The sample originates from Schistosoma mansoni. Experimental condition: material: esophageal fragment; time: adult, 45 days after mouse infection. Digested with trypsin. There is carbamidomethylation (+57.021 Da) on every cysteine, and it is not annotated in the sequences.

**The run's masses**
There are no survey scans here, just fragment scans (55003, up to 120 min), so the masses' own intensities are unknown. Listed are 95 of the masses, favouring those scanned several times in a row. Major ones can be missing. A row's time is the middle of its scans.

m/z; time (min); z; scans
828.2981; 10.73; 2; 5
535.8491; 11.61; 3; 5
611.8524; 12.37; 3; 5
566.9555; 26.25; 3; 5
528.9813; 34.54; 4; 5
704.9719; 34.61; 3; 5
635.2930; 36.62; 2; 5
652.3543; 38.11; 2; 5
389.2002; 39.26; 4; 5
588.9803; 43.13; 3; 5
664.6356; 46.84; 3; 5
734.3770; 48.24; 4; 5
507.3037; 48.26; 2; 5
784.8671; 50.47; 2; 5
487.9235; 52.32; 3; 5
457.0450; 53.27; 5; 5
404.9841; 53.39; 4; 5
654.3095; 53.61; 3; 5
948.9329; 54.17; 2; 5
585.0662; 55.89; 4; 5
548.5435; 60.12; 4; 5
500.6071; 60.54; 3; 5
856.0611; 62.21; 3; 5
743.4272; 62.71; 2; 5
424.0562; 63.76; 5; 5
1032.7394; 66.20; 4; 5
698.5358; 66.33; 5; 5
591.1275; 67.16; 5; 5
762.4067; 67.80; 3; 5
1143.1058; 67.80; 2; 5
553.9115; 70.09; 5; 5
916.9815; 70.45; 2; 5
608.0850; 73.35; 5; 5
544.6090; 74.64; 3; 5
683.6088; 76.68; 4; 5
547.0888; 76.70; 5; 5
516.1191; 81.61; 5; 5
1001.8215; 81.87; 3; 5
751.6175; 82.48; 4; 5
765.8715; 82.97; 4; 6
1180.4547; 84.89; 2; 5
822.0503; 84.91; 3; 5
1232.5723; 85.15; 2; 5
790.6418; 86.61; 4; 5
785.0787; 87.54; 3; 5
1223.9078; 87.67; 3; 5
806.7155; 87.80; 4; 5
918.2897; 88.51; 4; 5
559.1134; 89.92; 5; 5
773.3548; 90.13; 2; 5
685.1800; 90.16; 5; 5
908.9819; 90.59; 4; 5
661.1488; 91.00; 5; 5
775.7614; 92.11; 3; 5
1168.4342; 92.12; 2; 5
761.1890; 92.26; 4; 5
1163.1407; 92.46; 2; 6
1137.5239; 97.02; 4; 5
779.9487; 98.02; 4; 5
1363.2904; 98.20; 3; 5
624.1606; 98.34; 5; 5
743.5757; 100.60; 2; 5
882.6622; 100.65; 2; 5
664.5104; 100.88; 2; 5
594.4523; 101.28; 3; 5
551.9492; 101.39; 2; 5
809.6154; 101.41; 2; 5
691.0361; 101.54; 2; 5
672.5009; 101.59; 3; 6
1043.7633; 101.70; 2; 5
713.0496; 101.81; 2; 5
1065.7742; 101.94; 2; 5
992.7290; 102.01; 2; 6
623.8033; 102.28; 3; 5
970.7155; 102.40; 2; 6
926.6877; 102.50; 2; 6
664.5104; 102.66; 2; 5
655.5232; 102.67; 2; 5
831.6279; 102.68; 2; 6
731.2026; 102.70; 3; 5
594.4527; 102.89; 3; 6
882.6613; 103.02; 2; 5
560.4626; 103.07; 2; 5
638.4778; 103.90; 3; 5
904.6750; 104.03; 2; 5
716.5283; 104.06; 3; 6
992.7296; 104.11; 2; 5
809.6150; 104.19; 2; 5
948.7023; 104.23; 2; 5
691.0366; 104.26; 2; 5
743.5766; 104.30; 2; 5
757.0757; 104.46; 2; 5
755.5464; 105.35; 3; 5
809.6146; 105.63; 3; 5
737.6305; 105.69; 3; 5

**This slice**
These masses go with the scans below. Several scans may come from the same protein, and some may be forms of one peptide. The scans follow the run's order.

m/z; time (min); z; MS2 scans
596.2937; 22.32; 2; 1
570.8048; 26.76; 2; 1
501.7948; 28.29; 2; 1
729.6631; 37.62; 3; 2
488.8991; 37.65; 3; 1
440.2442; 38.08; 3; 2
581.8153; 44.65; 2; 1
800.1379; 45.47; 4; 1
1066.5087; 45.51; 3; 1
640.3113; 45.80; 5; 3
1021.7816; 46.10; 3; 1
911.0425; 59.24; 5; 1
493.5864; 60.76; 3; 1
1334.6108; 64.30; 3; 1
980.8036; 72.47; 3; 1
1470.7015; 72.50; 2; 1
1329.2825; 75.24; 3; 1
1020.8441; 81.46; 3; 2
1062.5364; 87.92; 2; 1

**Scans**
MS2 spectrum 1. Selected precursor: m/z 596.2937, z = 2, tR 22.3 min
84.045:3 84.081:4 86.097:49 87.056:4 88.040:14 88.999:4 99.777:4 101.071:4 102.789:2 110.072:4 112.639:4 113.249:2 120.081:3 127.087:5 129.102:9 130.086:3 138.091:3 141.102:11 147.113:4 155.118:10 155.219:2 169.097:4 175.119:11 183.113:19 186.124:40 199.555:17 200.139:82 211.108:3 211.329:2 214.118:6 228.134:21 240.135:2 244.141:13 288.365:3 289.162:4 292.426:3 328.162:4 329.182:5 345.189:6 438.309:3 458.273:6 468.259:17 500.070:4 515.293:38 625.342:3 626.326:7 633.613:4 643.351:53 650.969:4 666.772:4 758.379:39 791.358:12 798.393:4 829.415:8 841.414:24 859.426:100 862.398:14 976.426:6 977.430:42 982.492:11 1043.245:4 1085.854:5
Annotation: none made
Peptide: no peptide assigned

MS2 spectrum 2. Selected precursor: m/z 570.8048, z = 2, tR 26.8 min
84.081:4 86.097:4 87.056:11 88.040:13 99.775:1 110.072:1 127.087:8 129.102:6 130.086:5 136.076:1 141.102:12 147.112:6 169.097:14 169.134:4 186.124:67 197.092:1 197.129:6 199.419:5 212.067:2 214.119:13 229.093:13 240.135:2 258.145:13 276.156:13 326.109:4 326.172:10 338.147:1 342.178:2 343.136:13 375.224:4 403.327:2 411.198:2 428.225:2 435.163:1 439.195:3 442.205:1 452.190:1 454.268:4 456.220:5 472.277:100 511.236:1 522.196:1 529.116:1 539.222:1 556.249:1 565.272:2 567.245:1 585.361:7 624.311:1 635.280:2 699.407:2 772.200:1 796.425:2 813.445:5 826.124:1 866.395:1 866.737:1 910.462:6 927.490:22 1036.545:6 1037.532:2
Annotation:
- 147.112: y1 +K
- 276.156: y2 +E
- 375.224: y3 +V
- 472.277: y4 +P
- 585.361: y5 +I
- 699.407: y6 +N
- 813.445: y7 +N
- 927.490: y8 +N
- 214.119: b2 +NV
- 442.205: b4 +NN
- 556.249: b5 +N
- 129.102: y1-H2O
- 130.086: y1-NH3
- 258.145: y2-H2O
- 454.268: y4-H2O
- 796.425: y7-NH3
- 910.462: y8-NH3
- 197.092: b2-NH3
- 539.222: b5-NH3
- 87.056: a1
- 186.124: a2
- 169.134: PV-CO internal
- 197.129: PV internal
- 229.093: NN internal
- 326.172: PVE internal
- 342.178: NNI internal
- 343.136: NNN internal
- 456.220: NNNI internal
- 84.081: Imm-K-NH3
- 86.097: Imm-L/I
Peptide: NVNNNIPVEK (0.99)
From: Protein transport protein sec16 (A0A5K4FBX4)

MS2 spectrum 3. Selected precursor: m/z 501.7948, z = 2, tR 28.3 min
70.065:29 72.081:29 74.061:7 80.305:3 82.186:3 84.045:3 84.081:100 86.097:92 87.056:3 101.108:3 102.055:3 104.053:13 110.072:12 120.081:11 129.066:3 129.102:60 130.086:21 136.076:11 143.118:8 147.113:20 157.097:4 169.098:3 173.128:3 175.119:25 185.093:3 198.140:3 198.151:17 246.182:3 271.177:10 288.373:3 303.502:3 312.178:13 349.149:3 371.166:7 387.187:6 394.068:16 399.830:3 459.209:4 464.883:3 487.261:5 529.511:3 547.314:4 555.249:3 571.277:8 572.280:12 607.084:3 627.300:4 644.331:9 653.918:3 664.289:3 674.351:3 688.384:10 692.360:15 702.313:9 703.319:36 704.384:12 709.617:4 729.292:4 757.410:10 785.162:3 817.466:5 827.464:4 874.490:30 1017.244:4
Annotation:
- 147.113: y1 +K
- 246.182: y2 +V
- 704.384: y6
- 817.466: y7 +I
- 874.490: y8 +G
- 644.331: b6
- 757.410: b7 +L
- 129.102: y1-H2O
- 130.086: y1-NH3
- 169.098: b2-NH3
- 627.300: b6-NH3
- 101.108: a1
- 387.187: GISE internal
- 459.209: ISEE internal
- 72.081: Imm-V
- 84.045: Imm-E-H2O
- 84.081: Imm-K-NH3
- 86.097: Imm-L/I
- 102.055: Imm-E
Peptide: KGISEELVK (0.99)
From: Large ribosomal subunit protein eL24 (G4VLF7)

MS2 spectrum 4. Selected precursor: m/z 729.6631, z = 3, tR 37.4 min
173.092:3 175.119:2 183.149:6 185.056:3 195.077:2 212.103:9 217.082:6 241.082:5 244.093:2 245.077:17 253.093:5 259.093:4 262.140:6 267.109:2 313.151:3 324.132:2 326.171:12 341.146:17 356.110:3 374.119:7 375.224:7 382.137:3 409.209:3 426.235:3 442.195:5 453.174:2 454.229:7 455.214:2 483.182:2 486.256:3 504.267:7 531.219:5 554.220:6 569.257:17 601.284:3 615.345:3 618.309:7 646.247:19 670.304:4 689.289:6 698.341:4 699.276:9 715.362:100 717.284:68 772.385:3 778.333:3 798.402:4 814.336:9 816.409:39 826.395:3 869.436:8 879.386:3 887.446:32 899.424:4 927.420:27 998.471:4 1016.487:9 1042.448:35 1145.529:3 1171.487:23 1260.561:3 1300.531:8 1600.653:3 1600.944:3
Annotation:
- 262.140: y2 +DK
- 375.224: y3 +L
- 504.267: y4 +E
- 618.309: y5 +N
- 715.362: y6 +P
- 816.409: y7 +T
- 887.446: y8 +A
- 1016.487: y9 +E
- 1145.529: y10 +E
- 1260.561: y11 +D
- 531.219: b4
- 646.247: b5 +D
- 717.284: b6 +A
- 814.336: b7 +P
- 927.420: b8 +I
- 1042.448: b9 +D
- 1171.487: b10 +E
- 1300.531: b11 +E
- 486.256: y4-H2O
- 601.284: y5-NH3
- 698.341: y6-NH3
- 798.402: y7-H2O
- 869.436: y8-H2O
- 998.471: y9-H2O
- 699.276: b6-H2O
- 689.289: a6
- 899.424: a8
- 173.092: AT internal
- 212.103: PN internal
- 217.082: DE-CO internal
- 241.082: EE-H2O internal
- 244.093: NE internal
- 245.077: DE internal
- 253.093: HD internal
- 259.093: EE internal
- 267.109: EH internal
- 313.151: TPN internal
- 324.132: HDA internal
- 326.171: PID internal
- 341.146: PNE internal
- 356.110: DEE-H2O internal
- 374.119: DEE internal
- 382.137: EHD internal
- 442.195: TPNE internal
- 453.174: EHDA internal
- 454.229: PNEL internal
- 455.214: PIDE internal
- 483.182: TEHD internal
- 569.257: PNELD internal
Peptide: YTEHDAPIDEEATPNELDK (0.99)
From: Protein transport protein sec16 (A0A5K4FBX4)

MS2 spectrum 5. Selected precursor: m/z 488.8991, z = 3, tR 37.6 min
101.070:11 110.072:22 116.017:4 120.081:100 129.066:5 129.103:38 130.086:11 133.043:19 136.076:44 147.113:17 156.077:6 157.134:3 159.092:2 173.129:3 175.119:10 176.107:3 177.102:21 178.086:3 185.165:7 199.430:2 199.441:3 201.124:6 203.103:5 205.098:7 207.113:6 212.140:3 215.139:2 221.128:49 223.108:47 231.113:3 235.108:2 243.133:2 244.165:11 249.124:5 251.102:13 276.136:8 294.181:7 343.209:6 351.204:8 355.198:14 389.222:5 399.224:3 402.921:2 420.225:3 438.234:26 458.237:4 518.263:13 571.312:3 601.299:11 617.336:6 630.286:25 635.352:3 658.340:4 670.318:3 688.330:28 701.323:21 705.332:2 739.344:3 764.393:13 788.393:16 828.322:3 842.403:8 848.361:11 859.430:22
Annotation:
- 147.113: y1 +K
- 294.181: y2 +F
- 351.204: y3 +G
- 176.107: y3²⁺
- 438.234: y4 +S
- 601.299: y5 +Y
- 688.330: y6 +S
- 848.361: y7 +C
- 276.136: b2 +M[Oxidation]K
- 389.222: b3 +L
- 518.263: b4 +E
- 617.336: b5 +V
- 129.103: y1-H2O
- 130.086: y1-NH3
- 420.225: y4-H2O
- 670.318: y6-H2O
- 212.140: b2-CH4SO
- 120.081: Imm-F
- 133.043: Imm-C(cam)
- 136.076: Imm-Y
Peptide: M[Oxidation]KLEVCSYSGFK (0.99)
From: Large ribosomal subunit protein eL24 (G4VLF7)

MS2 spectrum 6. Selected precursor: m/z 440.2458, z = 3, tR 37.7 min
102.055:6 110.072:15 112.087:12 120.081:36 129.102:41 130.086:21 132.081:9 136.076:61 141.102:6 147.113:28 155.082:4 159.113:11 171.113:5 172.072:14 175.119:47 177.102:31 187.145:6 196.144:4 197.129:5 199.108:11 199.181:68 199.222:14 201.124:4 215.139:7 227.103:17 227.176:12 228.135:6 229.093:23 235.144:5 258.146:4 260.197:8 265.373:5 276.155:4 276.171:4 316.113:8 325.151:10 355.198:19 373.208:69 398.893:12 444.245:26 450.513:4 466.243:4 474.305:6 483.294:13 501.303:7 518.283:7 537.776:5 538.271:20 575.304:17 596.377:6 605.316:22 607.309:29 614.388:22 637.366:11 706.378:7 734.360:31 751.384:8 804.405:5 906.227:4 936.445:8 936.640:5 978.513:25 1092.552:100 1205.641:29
Annotation:
- 175.119: y1 +R
- 751.384: y6
- 978.513: y9 +GGI
- 1092.552: y10 +N
- 1205.641: y11 +L
- 227.176: b2 +IL
- 518.283: y4-NH3
- 605.316: y5-NH3
- 734.360: y6-NH3
- 537.776: y10-H2O²⁺
- 538.271: y10-NH3²⁺
- 199.181: a2
- 228.135: GGI internal
- 229.093: NGG internal
- 102.055: Imm-E
- 112.087: Imm-R-NH3
- 120.081: Imm-F
Peptide: ILNGGIESGFRR (0.90)
From: Putative gelsolin (A0A3Q0KUI2)
Probable co-eluting peptide: KTGITLVYAPEK (3+), giving y1 147.113, y2 276.155, y3 373.208, y4 444.245, b5 501.303, y5 607.309, b6 614.388, y6 706.378

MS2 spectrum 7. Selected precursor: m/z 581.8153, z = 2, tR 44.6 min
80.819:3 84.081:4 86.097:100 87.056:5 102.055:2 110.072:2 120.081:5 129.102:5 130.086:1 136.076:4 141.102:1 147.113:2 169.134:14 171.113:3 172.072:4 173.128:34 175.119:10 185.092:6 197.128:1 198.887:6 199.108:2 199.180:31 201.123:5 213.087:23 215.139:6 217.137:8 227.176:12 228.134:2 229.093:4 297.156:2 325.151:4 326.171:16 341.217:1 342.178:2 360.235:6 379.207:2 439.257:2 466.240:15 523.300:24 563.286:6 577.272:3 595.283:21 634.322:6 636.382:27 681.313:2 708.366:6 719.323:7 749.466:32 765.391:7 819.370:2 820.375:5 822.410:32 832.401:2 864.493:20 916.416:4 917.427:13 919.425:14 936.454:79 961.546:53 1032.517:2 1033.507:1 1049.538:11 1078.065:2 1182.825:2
Relative to scan 6, the neutral mass is about 156.10 Da lighter. Shared peaks include that scan's b2 and y1. Shifted by that mass: that scan's y6 to 595.283 (y5 here), y9 to 822.410 (y8 here), y10 to 936.454 (y9 here), y11 to 1049.538 (y10 here).
Annotation:
- 175.119: y1 +R
- 379.207: y3 +GF
- 466.240: y4 +S
- 595.283: y5 +E
- 708.366: y6 +I
- 765.391: y7 +G
- 822.410: y8 +G
- 936.454: y9 +N
- 1049.538: y10 +L
- 227.176: b2 +IL
- 341.217: b3 +N
- 577.272: y5-H2O
- 919.425: y9-NH3
- 1032.517: y10-NH3
- 199.180: a2
- 171.113: GI internal
- 172.072: NG internal
- 228.134: LN internal
- 229.093: NGG internal
- 342.178: LNGG internal
- 86.097: Imm-L/I
- 87.056: Imm-N
- 102.055: Imm-E
- 120.081: Imm-F
Peptide: ILNGGIESGFR (0.99)
From: Putative gelsolin (A0A3Q0KUI2)

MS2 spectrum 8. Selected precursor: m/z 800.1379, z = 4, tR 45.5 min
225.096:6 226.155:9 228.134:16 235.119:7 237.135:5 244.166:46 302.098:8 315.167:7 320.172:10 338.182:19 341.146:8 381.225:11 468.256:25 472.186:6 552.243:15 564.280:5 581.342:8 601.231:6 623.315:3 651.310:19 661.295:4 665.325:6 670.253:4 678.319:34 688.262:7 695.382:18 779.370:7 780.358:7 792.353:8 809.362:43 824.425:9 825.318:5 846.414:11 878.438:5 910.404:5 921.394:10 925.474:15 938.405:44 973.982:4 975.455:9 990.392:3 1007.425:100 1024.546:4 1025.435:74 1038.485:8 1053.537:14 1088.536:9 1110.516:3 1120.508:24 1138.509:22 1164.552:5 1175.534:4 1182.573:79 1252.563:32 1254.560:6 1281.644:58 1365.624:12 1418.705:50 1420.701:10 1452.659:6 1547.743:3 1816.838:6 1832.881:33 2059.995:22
Annotation:
- 244.166: y2 +PK
- 381.225: y3 +H
- 468.256: y4 +S
- 581.342: y5 +I
- 695.382: y6 +N
- 824.425: y7 +E
- 925.474: y8 +T
- 1053.537: y9 +Q
- 1182.573: y10 +E
- 1281.644: y11 +V
- 1418.705: y12 +H
- 1832.881: y16
- 2059.995: y18 +NL
- 338.182: b3 +ISH
- 564.280: b5 +PE
- 678.319: b6 +N
- 809.362: b7 +M
- 938.405: b8 +E
- 1025.435: b9 +S
- 1138.509: b10 +I
- 1252.563: b11 +N
- 226.155: y2-H2O
- 320.172: b3-H2O
- 661.295: b6-NH3
- 1007.425: b9-H2O
- 1120.508: b10-H2O
- 910.404: a8
- 225.096: SH internal
- 228.134: IN internal
- 235.119: HP internal
- 237.135: HV internal
- 302.098: GDE internal
- 315.167: SIN internal
- 341.146: PEN internal
- 472.186: PENM internal
- 601.231: PENME internal
- 688.262: PENMES internal
Peptide: ISHPENMESINLGDEIHVEQTENISHPK (0.99)
From: Protein transport protein sec16 (A0A5K4FBX4)

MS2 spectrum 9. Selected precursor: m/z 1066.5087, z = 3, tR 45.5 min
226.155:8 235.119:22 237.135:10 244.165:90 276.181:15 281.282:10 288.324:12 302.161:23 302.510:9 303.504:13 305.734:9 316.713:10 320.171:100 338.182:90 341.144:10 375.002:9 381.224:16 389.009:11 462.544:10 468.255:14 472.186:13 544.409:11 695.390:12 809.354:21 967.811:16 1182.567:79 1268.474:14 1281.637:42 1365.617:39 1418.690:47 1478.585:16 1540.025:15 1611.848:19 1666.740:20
The same neutral mass as scan 8, in a different charge state and at about the same time. The peaks in common include that scan's b7, y2, y3, y4, y6, y10, y11 and y12.
Annotation:
- 244.165: y2 +PK
- 381.224: y3 +H
- 468.255: y4 +S
- 695.390: y6 +NI
- 1182.567: y10
- 1281.637: y11 +V
- 1418.690: y12 +H
- 338.182: b3 +ISH
- 809.354: b7
- 1666.740: b15
- 1365.617: b24²⁺
- 226.155: y2-H2O
- 320.171: b3-H2O
- 235.119: HP internal
- 237.135: HV internal
- 341.144: PEN internal
- 472.186: PENM internal
Peptide: ISHPENMESINLGDEIHVEQTENISHPK (0.90)
From: Protein transport protein sec16 (A0A5K4FBX4)

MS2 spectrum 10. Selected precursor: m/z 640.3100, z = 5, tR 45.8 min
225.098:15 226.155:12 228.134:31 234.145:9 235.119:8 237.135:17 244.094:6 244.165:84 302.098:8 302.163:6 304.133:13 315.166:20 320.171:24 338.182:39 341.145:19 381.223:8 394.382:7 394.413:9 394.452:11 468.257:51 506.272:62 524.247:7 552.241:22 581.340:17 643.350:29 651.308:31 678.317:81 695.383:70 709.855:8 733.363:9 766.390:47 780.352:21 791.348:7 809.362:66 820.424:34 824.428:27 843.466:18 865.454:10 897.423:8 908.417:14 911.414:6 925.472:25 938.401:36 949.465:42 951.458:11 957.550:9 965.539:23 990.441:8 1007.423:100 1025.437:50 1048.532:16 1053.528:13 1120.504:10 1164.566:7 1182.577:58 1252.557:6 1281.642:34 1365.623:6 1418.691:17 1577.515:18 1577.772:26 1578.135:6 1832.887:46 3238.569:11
The same neutral mass as scan 8, in a different charge state and at about the same time. Shared peaks include that scan's y6, y7, y8, y9, y10, y11, y12 and y16.
Annotation:
- 244.165: y2 +PK
- 381.223: y3 +H
- 468.257: y4 +S
- 581.340: y5 +I
- 695.383: y6 +N
- 824.428: y7 +E
- 925.472: y8 +T
- 1053.528: y9 +Q
- 1182.577: y10 +E
- 1281.642: y11 +V
- 1418.691: y12 +H
- 709.855: y12²⁺
- 766.390: y13²⁺ +I
- 1832.887: y16 +GDE
- 338.182: b3 +ISH
- 678.317: b6 +PEN
- 809.362: b7 +M
- 938.401: b8 +E
- 1025.437: b9 +S
- 1252.557: b11 +IN
- 226.155: y2-H2O
- 1164.566: y10-H2O
- 320.171: b3-H2O
- 791.348: b7-H2O
- 1007.423: b9-H2O
- 1120.504: b10-H2O
- 225.098: SH internal
- 228.134: IN internal
- 235.119: HP internal
- 237.135: HV internal
- 244.094: EN internal
- 302.098: GDE internal
- 315.166: SIN internal
- 341.145: PEN internal
Peptide: ISHPENMESINLGDEIHVEQTENISHPK (0.99)
From: Protein transport protein sec16 (A0A5K4FBX4)

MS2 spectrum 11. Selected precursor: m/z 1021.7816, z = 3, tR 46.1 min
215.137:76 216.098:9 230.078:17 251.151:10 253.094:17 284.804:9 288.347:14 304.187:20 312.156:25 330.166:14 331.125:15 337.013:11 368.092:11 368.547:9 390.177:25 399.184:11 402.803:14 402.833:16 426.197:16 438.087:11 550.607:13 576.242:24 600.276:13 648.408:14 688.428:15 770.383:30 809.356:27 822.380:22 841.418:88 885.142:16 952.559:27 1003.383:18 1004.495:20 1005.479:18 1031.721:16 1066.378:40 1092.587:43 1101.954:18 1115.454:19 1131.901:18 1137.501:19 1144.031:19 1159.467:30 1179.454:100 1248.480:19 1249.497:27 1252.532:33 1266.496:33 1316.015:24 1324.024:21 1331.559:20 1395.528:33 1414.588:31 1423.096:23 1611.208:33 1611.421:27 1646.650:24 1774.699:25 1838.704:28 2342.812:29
Annotation:
- 304.187: y3 +TIA
- 1066.378: b9
- 1179.454: b10 +L
- 1266.496: b11 +S
- 1395.528: b12 +E
- 1838.704: b16
- 1101.954: b19²⁺ +HLN
- 1324.024: b23²⁺
- 1115.454: b10-CH4SO
- 1248.480: b11-H2O
- 1646.650: b15-CH4SO
- 1774.699: b16-CH4SO
- 312.156: LSE-H2O internal
- 330.166: LSE internal
- 331.125: ESN internal
Peptide: TSM[Oxidation]EFDHSDLSESNNQHLNNTNDLTIA (0.90)
From: Protein transport protein sec16 (A0A5K4FBX4)

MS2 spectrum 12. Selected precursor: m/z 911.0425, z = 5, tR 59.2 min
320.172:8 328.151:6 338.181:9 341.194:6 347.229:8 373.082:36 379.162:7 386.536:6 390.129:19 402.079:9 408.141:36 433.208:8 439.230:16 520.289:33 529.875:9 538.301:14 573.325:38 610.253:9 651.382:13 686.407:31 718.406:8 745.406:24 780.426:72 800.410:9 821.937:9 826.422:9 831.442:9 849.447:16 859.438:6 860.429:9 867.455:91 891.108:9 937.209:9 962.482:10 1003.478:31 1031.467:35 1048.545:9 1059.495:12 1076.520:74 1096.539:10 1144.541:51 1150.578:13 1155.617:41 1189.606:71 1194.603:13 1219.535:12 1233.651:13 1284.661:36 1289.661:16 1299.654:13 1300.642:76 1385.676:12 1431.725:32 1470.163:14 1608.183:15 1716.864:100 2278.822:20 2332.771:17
Annotation:
- 347.229: y3 +VTK
- 718.406: y6 +NKE
- 962.482: y8 +ED
- 1076.520: y9 +N
- 1189.606: y10 +L
- 338.181: b3 +SIH
- 439.230: b4 +T
- 538.301: b5 +V
- 651.382: b6 +L
- 780.426: b7 +E
- 867.455: b8 +S
- 1194.603: b11 +PTE
- 1059.495: y9-NH3
- 800.410: y14-H2O²⁺
- 320.172: b3-H2O
- 520.289: b5-H2O
- 849.447: b8-H2O
- 328.151: PTE internal
Peptide: SIHTVLESPTEPVTEYNFSSNESHFTSELVLNEDNKEVTK (0.90)
From: Protein transport protein sec16 (A0A5K4FBX4)

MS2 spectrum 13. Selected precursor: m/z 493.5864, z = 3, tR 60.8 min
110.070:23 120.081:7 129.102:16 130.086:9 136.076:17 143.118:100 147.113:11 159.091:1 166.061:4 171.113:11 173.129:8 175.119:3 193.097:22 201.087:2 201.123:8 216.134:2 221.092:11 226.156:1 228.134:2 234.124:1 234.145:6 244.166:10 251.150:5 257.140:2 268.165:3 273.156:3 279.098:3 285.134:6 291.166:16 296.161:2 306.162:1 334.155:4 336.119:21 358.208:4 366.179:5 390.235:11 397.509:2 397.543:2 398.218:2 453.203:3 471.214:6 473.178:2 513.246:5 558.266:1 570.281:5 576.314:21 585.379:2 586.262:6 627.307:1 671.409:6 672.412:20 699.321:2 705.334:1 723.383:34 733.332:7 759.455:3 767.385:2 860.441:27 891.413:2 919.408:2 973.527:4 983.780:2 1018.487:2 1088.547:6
Annotation:
- 147.113: y1 +K
- 234.145: y2 +S
- 291.166: y3 +G
- 390.235: y4 +V
- 576.314: y5 +W
- 723.383: y6 +F
- 860.441: y7 +H
- 973.527: y8 +I
- 1088.547: y9 +D
- 171.113: b2 +GL
- 228.134: b3 +G
- 129.102: y1-H2O
- 130.086: y1-NH3
- 216.134: y2-H2O
- 273.156: y3-H2O
- 143.118: a2
- 193.097: GY-CO internal
- 221.092: GY internal
- 251.150: IH internal
- 257.140: HF-CO internal
- 279.098: YD internal
- 285.134: HF internal
- 306.162: FW-CO internal
- 334.155: FW internal
- 336.119: GYD internal
- 366.179: DIH internal
- 398.218: IHF internal
- 471.214: HFW internal
- 513.246: DIHF internal
- 570.281: HFWV internal
- 110.070: Imm-H
- 120.081: Imm-F
- 136.076: Imm-Y
- 159.091: Imm-W
Peptide: GLGYDIHFWVGSK (0.99)
From: Putative gelsolin (A0A3Q0KUI2)

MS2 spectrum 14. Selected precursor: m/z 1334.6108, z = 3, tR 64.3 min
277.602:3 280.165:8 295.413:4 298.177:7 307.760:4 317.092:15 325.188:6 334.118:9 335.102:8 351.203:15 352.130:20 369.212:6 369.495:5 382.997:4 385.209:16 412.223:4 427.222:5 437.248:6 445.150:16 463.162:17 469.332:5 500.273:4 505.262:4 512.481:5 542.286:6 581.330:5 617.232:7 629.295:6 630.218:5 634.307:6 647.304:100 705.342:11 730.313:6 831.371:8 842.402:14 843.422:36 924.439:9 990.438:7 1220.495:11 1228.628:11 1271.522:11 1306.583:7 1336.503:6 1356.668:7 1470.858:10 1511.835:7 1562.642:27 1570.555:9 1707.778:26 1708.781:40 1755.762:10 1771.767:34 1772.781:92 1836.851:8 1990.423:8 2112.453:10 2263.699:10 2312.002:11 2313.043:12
Annotation:
- 505.262: y4
- 634.307: y5 +E
- 705.342: y6 +A
- 842.402: y7 +H
- 1771.767: y15
- 2313.043: y20
- 335.102: b3 +CSS
- 463.162: b4 +Q
- 617.232: b6 +PG
- 730.313: b7 +L
- 831.371: b8 +T
- 1707.778: y15-CH4SO
- 317.092: b3-H2O
- 445.150: b4-H2O
- 1708.781: y15-CH4SO isotope
Peptide: CSSQPGLTYDPVPSLSPITTEPINLDDDM[Oxidation]HAEQTEK (0.90)
From: Protein transport protein sec16 (A0A5K4FBX4)

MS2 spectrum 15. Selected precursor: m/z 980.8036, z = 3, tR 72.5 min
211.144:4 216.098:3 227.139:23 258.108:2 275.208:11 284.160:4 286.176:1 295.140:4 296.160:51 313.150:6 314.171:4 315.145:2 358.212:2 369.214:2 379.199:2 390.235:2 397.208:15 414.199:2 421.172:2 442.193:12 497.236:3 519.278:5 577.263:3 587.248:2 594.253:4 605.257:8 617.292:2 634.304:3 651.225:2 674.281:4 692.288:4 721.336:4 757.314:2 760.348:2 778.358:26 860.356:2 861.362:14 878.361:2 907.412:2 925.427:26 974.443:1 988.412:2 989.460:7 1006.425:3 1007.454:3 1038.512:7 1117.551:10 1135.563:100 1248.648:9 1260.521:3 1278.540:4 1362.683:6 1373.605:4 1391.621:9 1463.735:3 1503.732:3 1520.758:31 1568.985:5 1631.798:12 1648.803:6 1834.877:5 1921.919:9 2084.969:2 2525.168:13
Annotation:
- 275.208: y2 +KK
- 390.235: y3 +D
- 519.278: y4 +E
- 634.304: y5 +D
- 721.336: y6 +S
- 778.358: y7 +G
- 925.427: y8 +F
- 1038.512: y9 +L
- 1135.563: y10 +P
- 1248.648: y11 +L
- 1362.683: y12 +N
- 1463.735: y13 +T
- 1520.758: y14 +G
- 1648.803: y15 +Q
- 1921.919: y17 +SW
- 227.139: b2 +[Acetyl]-AL
- 314.171: b3 +S
- 760.348: y7-H2O
- 907.412: y8-H2O
- 1117.551: y10-H2O
- 1503.732: y14-NH3
- 1631.798: y15-NH3
- 296.160: b3-H2O
- 397.208: b4-H2O
- 286.176: a3
- 211.144: LP internal
- 216.098: SQ internal
- 258.108: QE internal
- 295.140: PSQ-H2O internal
- 313.150: PSQ internal
- 315.145: WQ internal
- 358.212: PLF internal
- 414.199: TPSQ internal
- 421.172: QEY internal
- 442.193: PSQE internal
- 605.257: PSQEY internal
- 617.292: PLFGSD internal
- 692.288: PSQEYS internal
Peptide: [Acetyl]-ALSTPSQEYSWQGTNLPLFGSDEDKK (0.99)
From: Putative gelsolin (A0A3Q0KUI2)

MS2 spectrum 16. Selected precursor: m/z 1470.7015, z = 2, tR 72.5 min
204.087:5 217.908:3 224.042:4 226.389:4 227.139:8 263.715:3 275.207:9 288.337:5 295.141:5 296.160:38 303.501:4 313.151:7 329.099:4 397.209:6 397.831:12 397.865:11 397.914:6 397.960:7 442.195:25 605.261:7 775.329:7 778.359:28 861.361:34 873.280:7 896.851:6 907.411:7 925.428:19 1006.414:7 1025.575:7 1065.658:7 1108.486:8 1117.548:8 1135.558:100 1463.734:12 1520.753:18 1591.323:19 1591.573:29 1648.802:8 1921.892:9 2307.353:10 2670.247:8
Same neutral mass as scan 15, in a different charge state and at about the same time. The peaks in common include scan 15's y2, y7, y8, y10, y13, y14, y15 and y17.
Annotation:
- 275.207: y2 +KK
- 778.359: y7
- 925.428: y8 +F
- 1135.558: y10 +PL
- 1463.734: y13 +TNL
- 1520.753: y14 +G
- 1648.802: y15 +Q
- 1921.892: y17 +SW
- 227.139: b2 +[Acetyl]-AL
- 907.411: y8-H2O
- 1117.548: y10-H2O
- 296.160: b3-H2O
- 397.209: b4-H2O
- 295.141: PSQ-H2O internal
- 313.151: PSQ internal
- 442.195: PSQE internal
Peptide: [Acetyl]-ALSTPSQEYSWQGTNLPLFGSDEDKK (0.90)
From: Putative gelsolin (A0A3Q0KUI2)

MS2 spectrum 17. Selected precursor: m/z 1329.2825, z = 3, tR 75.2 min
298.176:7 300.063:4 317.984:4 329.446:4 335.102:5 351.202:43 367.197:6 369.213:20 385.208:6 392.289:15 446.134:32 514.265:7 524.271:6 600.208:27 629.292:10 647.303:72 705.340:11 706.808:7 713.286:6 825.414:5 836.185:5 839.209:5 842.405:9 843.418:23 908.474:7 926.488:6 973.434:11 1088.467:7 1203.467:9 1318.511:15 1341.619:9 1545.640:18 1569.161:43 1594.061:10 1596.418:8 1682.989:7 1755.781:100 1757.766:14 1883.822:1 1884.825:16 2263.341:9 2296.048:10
Compared with scan 14, the neutral mass is about 15.98 Da lighter. The peaks in common include that scan's b3, y6 and y7. Shifted by that mass: scan 14's y15 to 1755.781.
Annotation:
- 705.340: y6
- 842.405: y7 +H
- 973.434: y8 +M
- 1088.467: y9 +D
- 1318.511: y11 +DD
- 1545.640: y13 +NL
- 1755.781: y15 +PI
- 1884.825: y16 +E
- 335.102: b3 +CSS
- 446.134: b4-NH3
- 600.208: b6-NH3
- 713.286: b7-NH3
- 298.176: PSL internal
- 369.213: PGLT internal
- 385.208: PSLS internal
- 647.303: PGLTYD internal
Peptide: CSSQPGLTYDPVPSLSPITTEPINLDDDMHAEQTEK (0.90)
From: Protein transport protein sec16 (A0A5K4FBX4)

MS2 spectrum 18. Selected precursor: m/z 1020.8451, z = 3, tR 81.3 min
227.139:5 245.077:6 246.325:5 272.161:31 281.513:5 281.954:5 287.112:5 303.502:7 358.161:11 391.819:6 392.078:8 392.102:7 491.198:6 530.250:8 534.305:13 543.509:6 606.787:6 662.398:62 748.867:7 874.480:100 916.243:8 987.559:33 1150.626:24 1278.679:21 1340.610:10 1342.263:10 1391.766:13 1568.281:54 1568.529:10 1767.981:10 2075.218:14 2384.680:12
Annotation:
- 534.305: y4
- 662.398: y5 +K
- 874.480: y7 +PD
- 987.559: y8 +L
- 1150.626: y9 +Y
- 1278.679: y10 +Q
- 1391.766: y11 +L
- 272.161: b3 +TAV
- 245.077: DE internal
- 358.161: LDE internal
Peptide: TAVLDELFTNSSDEFLQYLPDKPVYR (0.90)
From: Putative gelsolin (A0A3Q0KUI2)

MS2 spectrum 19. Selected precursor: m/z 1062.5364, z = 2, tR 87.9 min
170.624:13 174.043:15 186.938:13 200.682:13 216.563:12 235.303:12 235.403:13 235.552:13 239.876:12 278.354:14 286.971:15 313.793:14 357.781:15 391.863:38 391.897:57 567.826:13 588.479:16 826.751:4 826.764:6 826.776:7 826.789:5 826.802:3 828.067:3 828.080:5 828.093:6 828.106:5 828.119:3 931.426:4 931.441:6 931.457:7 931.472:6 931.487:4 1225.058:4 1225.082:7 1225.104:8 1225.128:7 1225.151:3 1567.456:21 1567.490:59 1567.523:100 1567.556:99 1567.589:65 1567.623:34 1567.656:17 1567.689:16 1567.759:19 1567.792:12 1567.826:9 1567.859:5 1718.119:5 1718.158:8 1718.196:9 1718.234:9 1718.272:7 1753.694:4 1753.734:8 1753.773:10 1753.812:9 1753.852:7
Annotation: none made
Peptide: none found

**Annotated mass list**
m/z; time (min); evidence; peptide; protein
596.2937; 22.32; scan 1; no label; -
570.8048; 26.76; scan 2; NVNNNIPVEK; Protein transport protein sec16 (A0A5K4FBX4)
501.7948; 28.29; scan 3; KGISEELVK; Large ribosomal subunit protein eL24 (G4VLF7)
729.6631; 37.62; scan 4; YTEHDAPIDEEATPNELDK; Protein transport protein sec16 (A0A5K4FBX4)
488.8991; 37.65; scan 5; M[Oxidation]KLEVCSYSGFK; Large ribosomal subunit protein eL24 (G4VLF7)
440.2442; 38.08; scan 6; ILNGGIESGFRR; Putative gelsolin (A0A3Q0KUI2)
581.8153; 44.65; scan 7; ILNGGIESGFR; Putative gelsolin (A0A3Q0KUI2)
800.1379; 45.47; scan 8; ISHPENMESINLGDEIHVEQTENISHPK; Protein transport protein sec16 (A0A5K4FBX4)
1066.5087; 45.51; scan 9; ISHPENMESINLGDEIHVEQTENISHPK; Protein transport protein sec16 (A0A5K4FBX4)
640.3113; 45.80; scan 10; ISHPENMESINLGDEIHVEQTENISHPK; Protein transport protein sec16 (A0A5K4FBX4)
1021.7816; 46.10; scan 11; TSM[Oxidation]EFDHSDLSESNNQHLNNTNDLTIA; Protein transport protein sec16 (A0A5K4FBX4)
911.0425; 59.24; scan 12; SIHTVLESPTEPVTEYNFSSNESHFTSELVLNEDNKEVTK; Protein transport protein sec16 (A0A5K4FBX4)
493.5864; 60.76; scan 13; GLGYDIHFWVGSK; Putative gelsolin (A0A3Q0KUI2)
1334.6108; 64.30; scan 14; CSSQPGLTYDPVPSLSPITTEPINLDDDM[Oxidation]HAEQTEK; Protein transport protein sec16 (A0A5K4FBX4)
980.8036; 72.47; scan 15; [Acetyl]-ALSTPSQEYSWQGTNLPLFGSDEDKK; Putative gelsolin (A0A3Q0KUI2)
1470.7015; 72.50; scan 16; [Acetyl]-ALSTPSQEYSWQGTNLPLFGSDEDKK; Putative gelsolin (A0A3Q0KUI2)
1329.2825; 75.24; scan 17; CSSQPGLTYDPVPSLSPITTEPINLDDDMHAEQTEK; Protein transport protein sec16 (A0A5K4FBX4)
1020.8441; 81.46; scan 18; TAVLDELFTNSSDEFLQYLPDKPVYR; Putative gelsolin (A0A3Q0KUI2)
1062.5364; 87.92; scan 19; no label; -

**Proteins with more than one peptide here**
- Scans 2, 4, 8, 9, 10, 11, 12, 14 and 17: 6 peptides of Protein transport protein sec16 (A0A5K4FBX4). These scans cover residues 480-562, 1039-1088 and 1255-1281 of its 1281 residues.
- Scans 3 and 5: 2 peptides of Large ribosomal subunit protein eL24 (G4VLF7). These scans cover residues 1-12 and 61-69 of its 110 residues.
- Scans 6, 7, 13, 15, 16 and 18: 5 peptides of Putative gelsolin (A0A3Q0KUI2). These scans cover residues 2-27, 88-100, 147-158 and 238-263 of its 373 residues.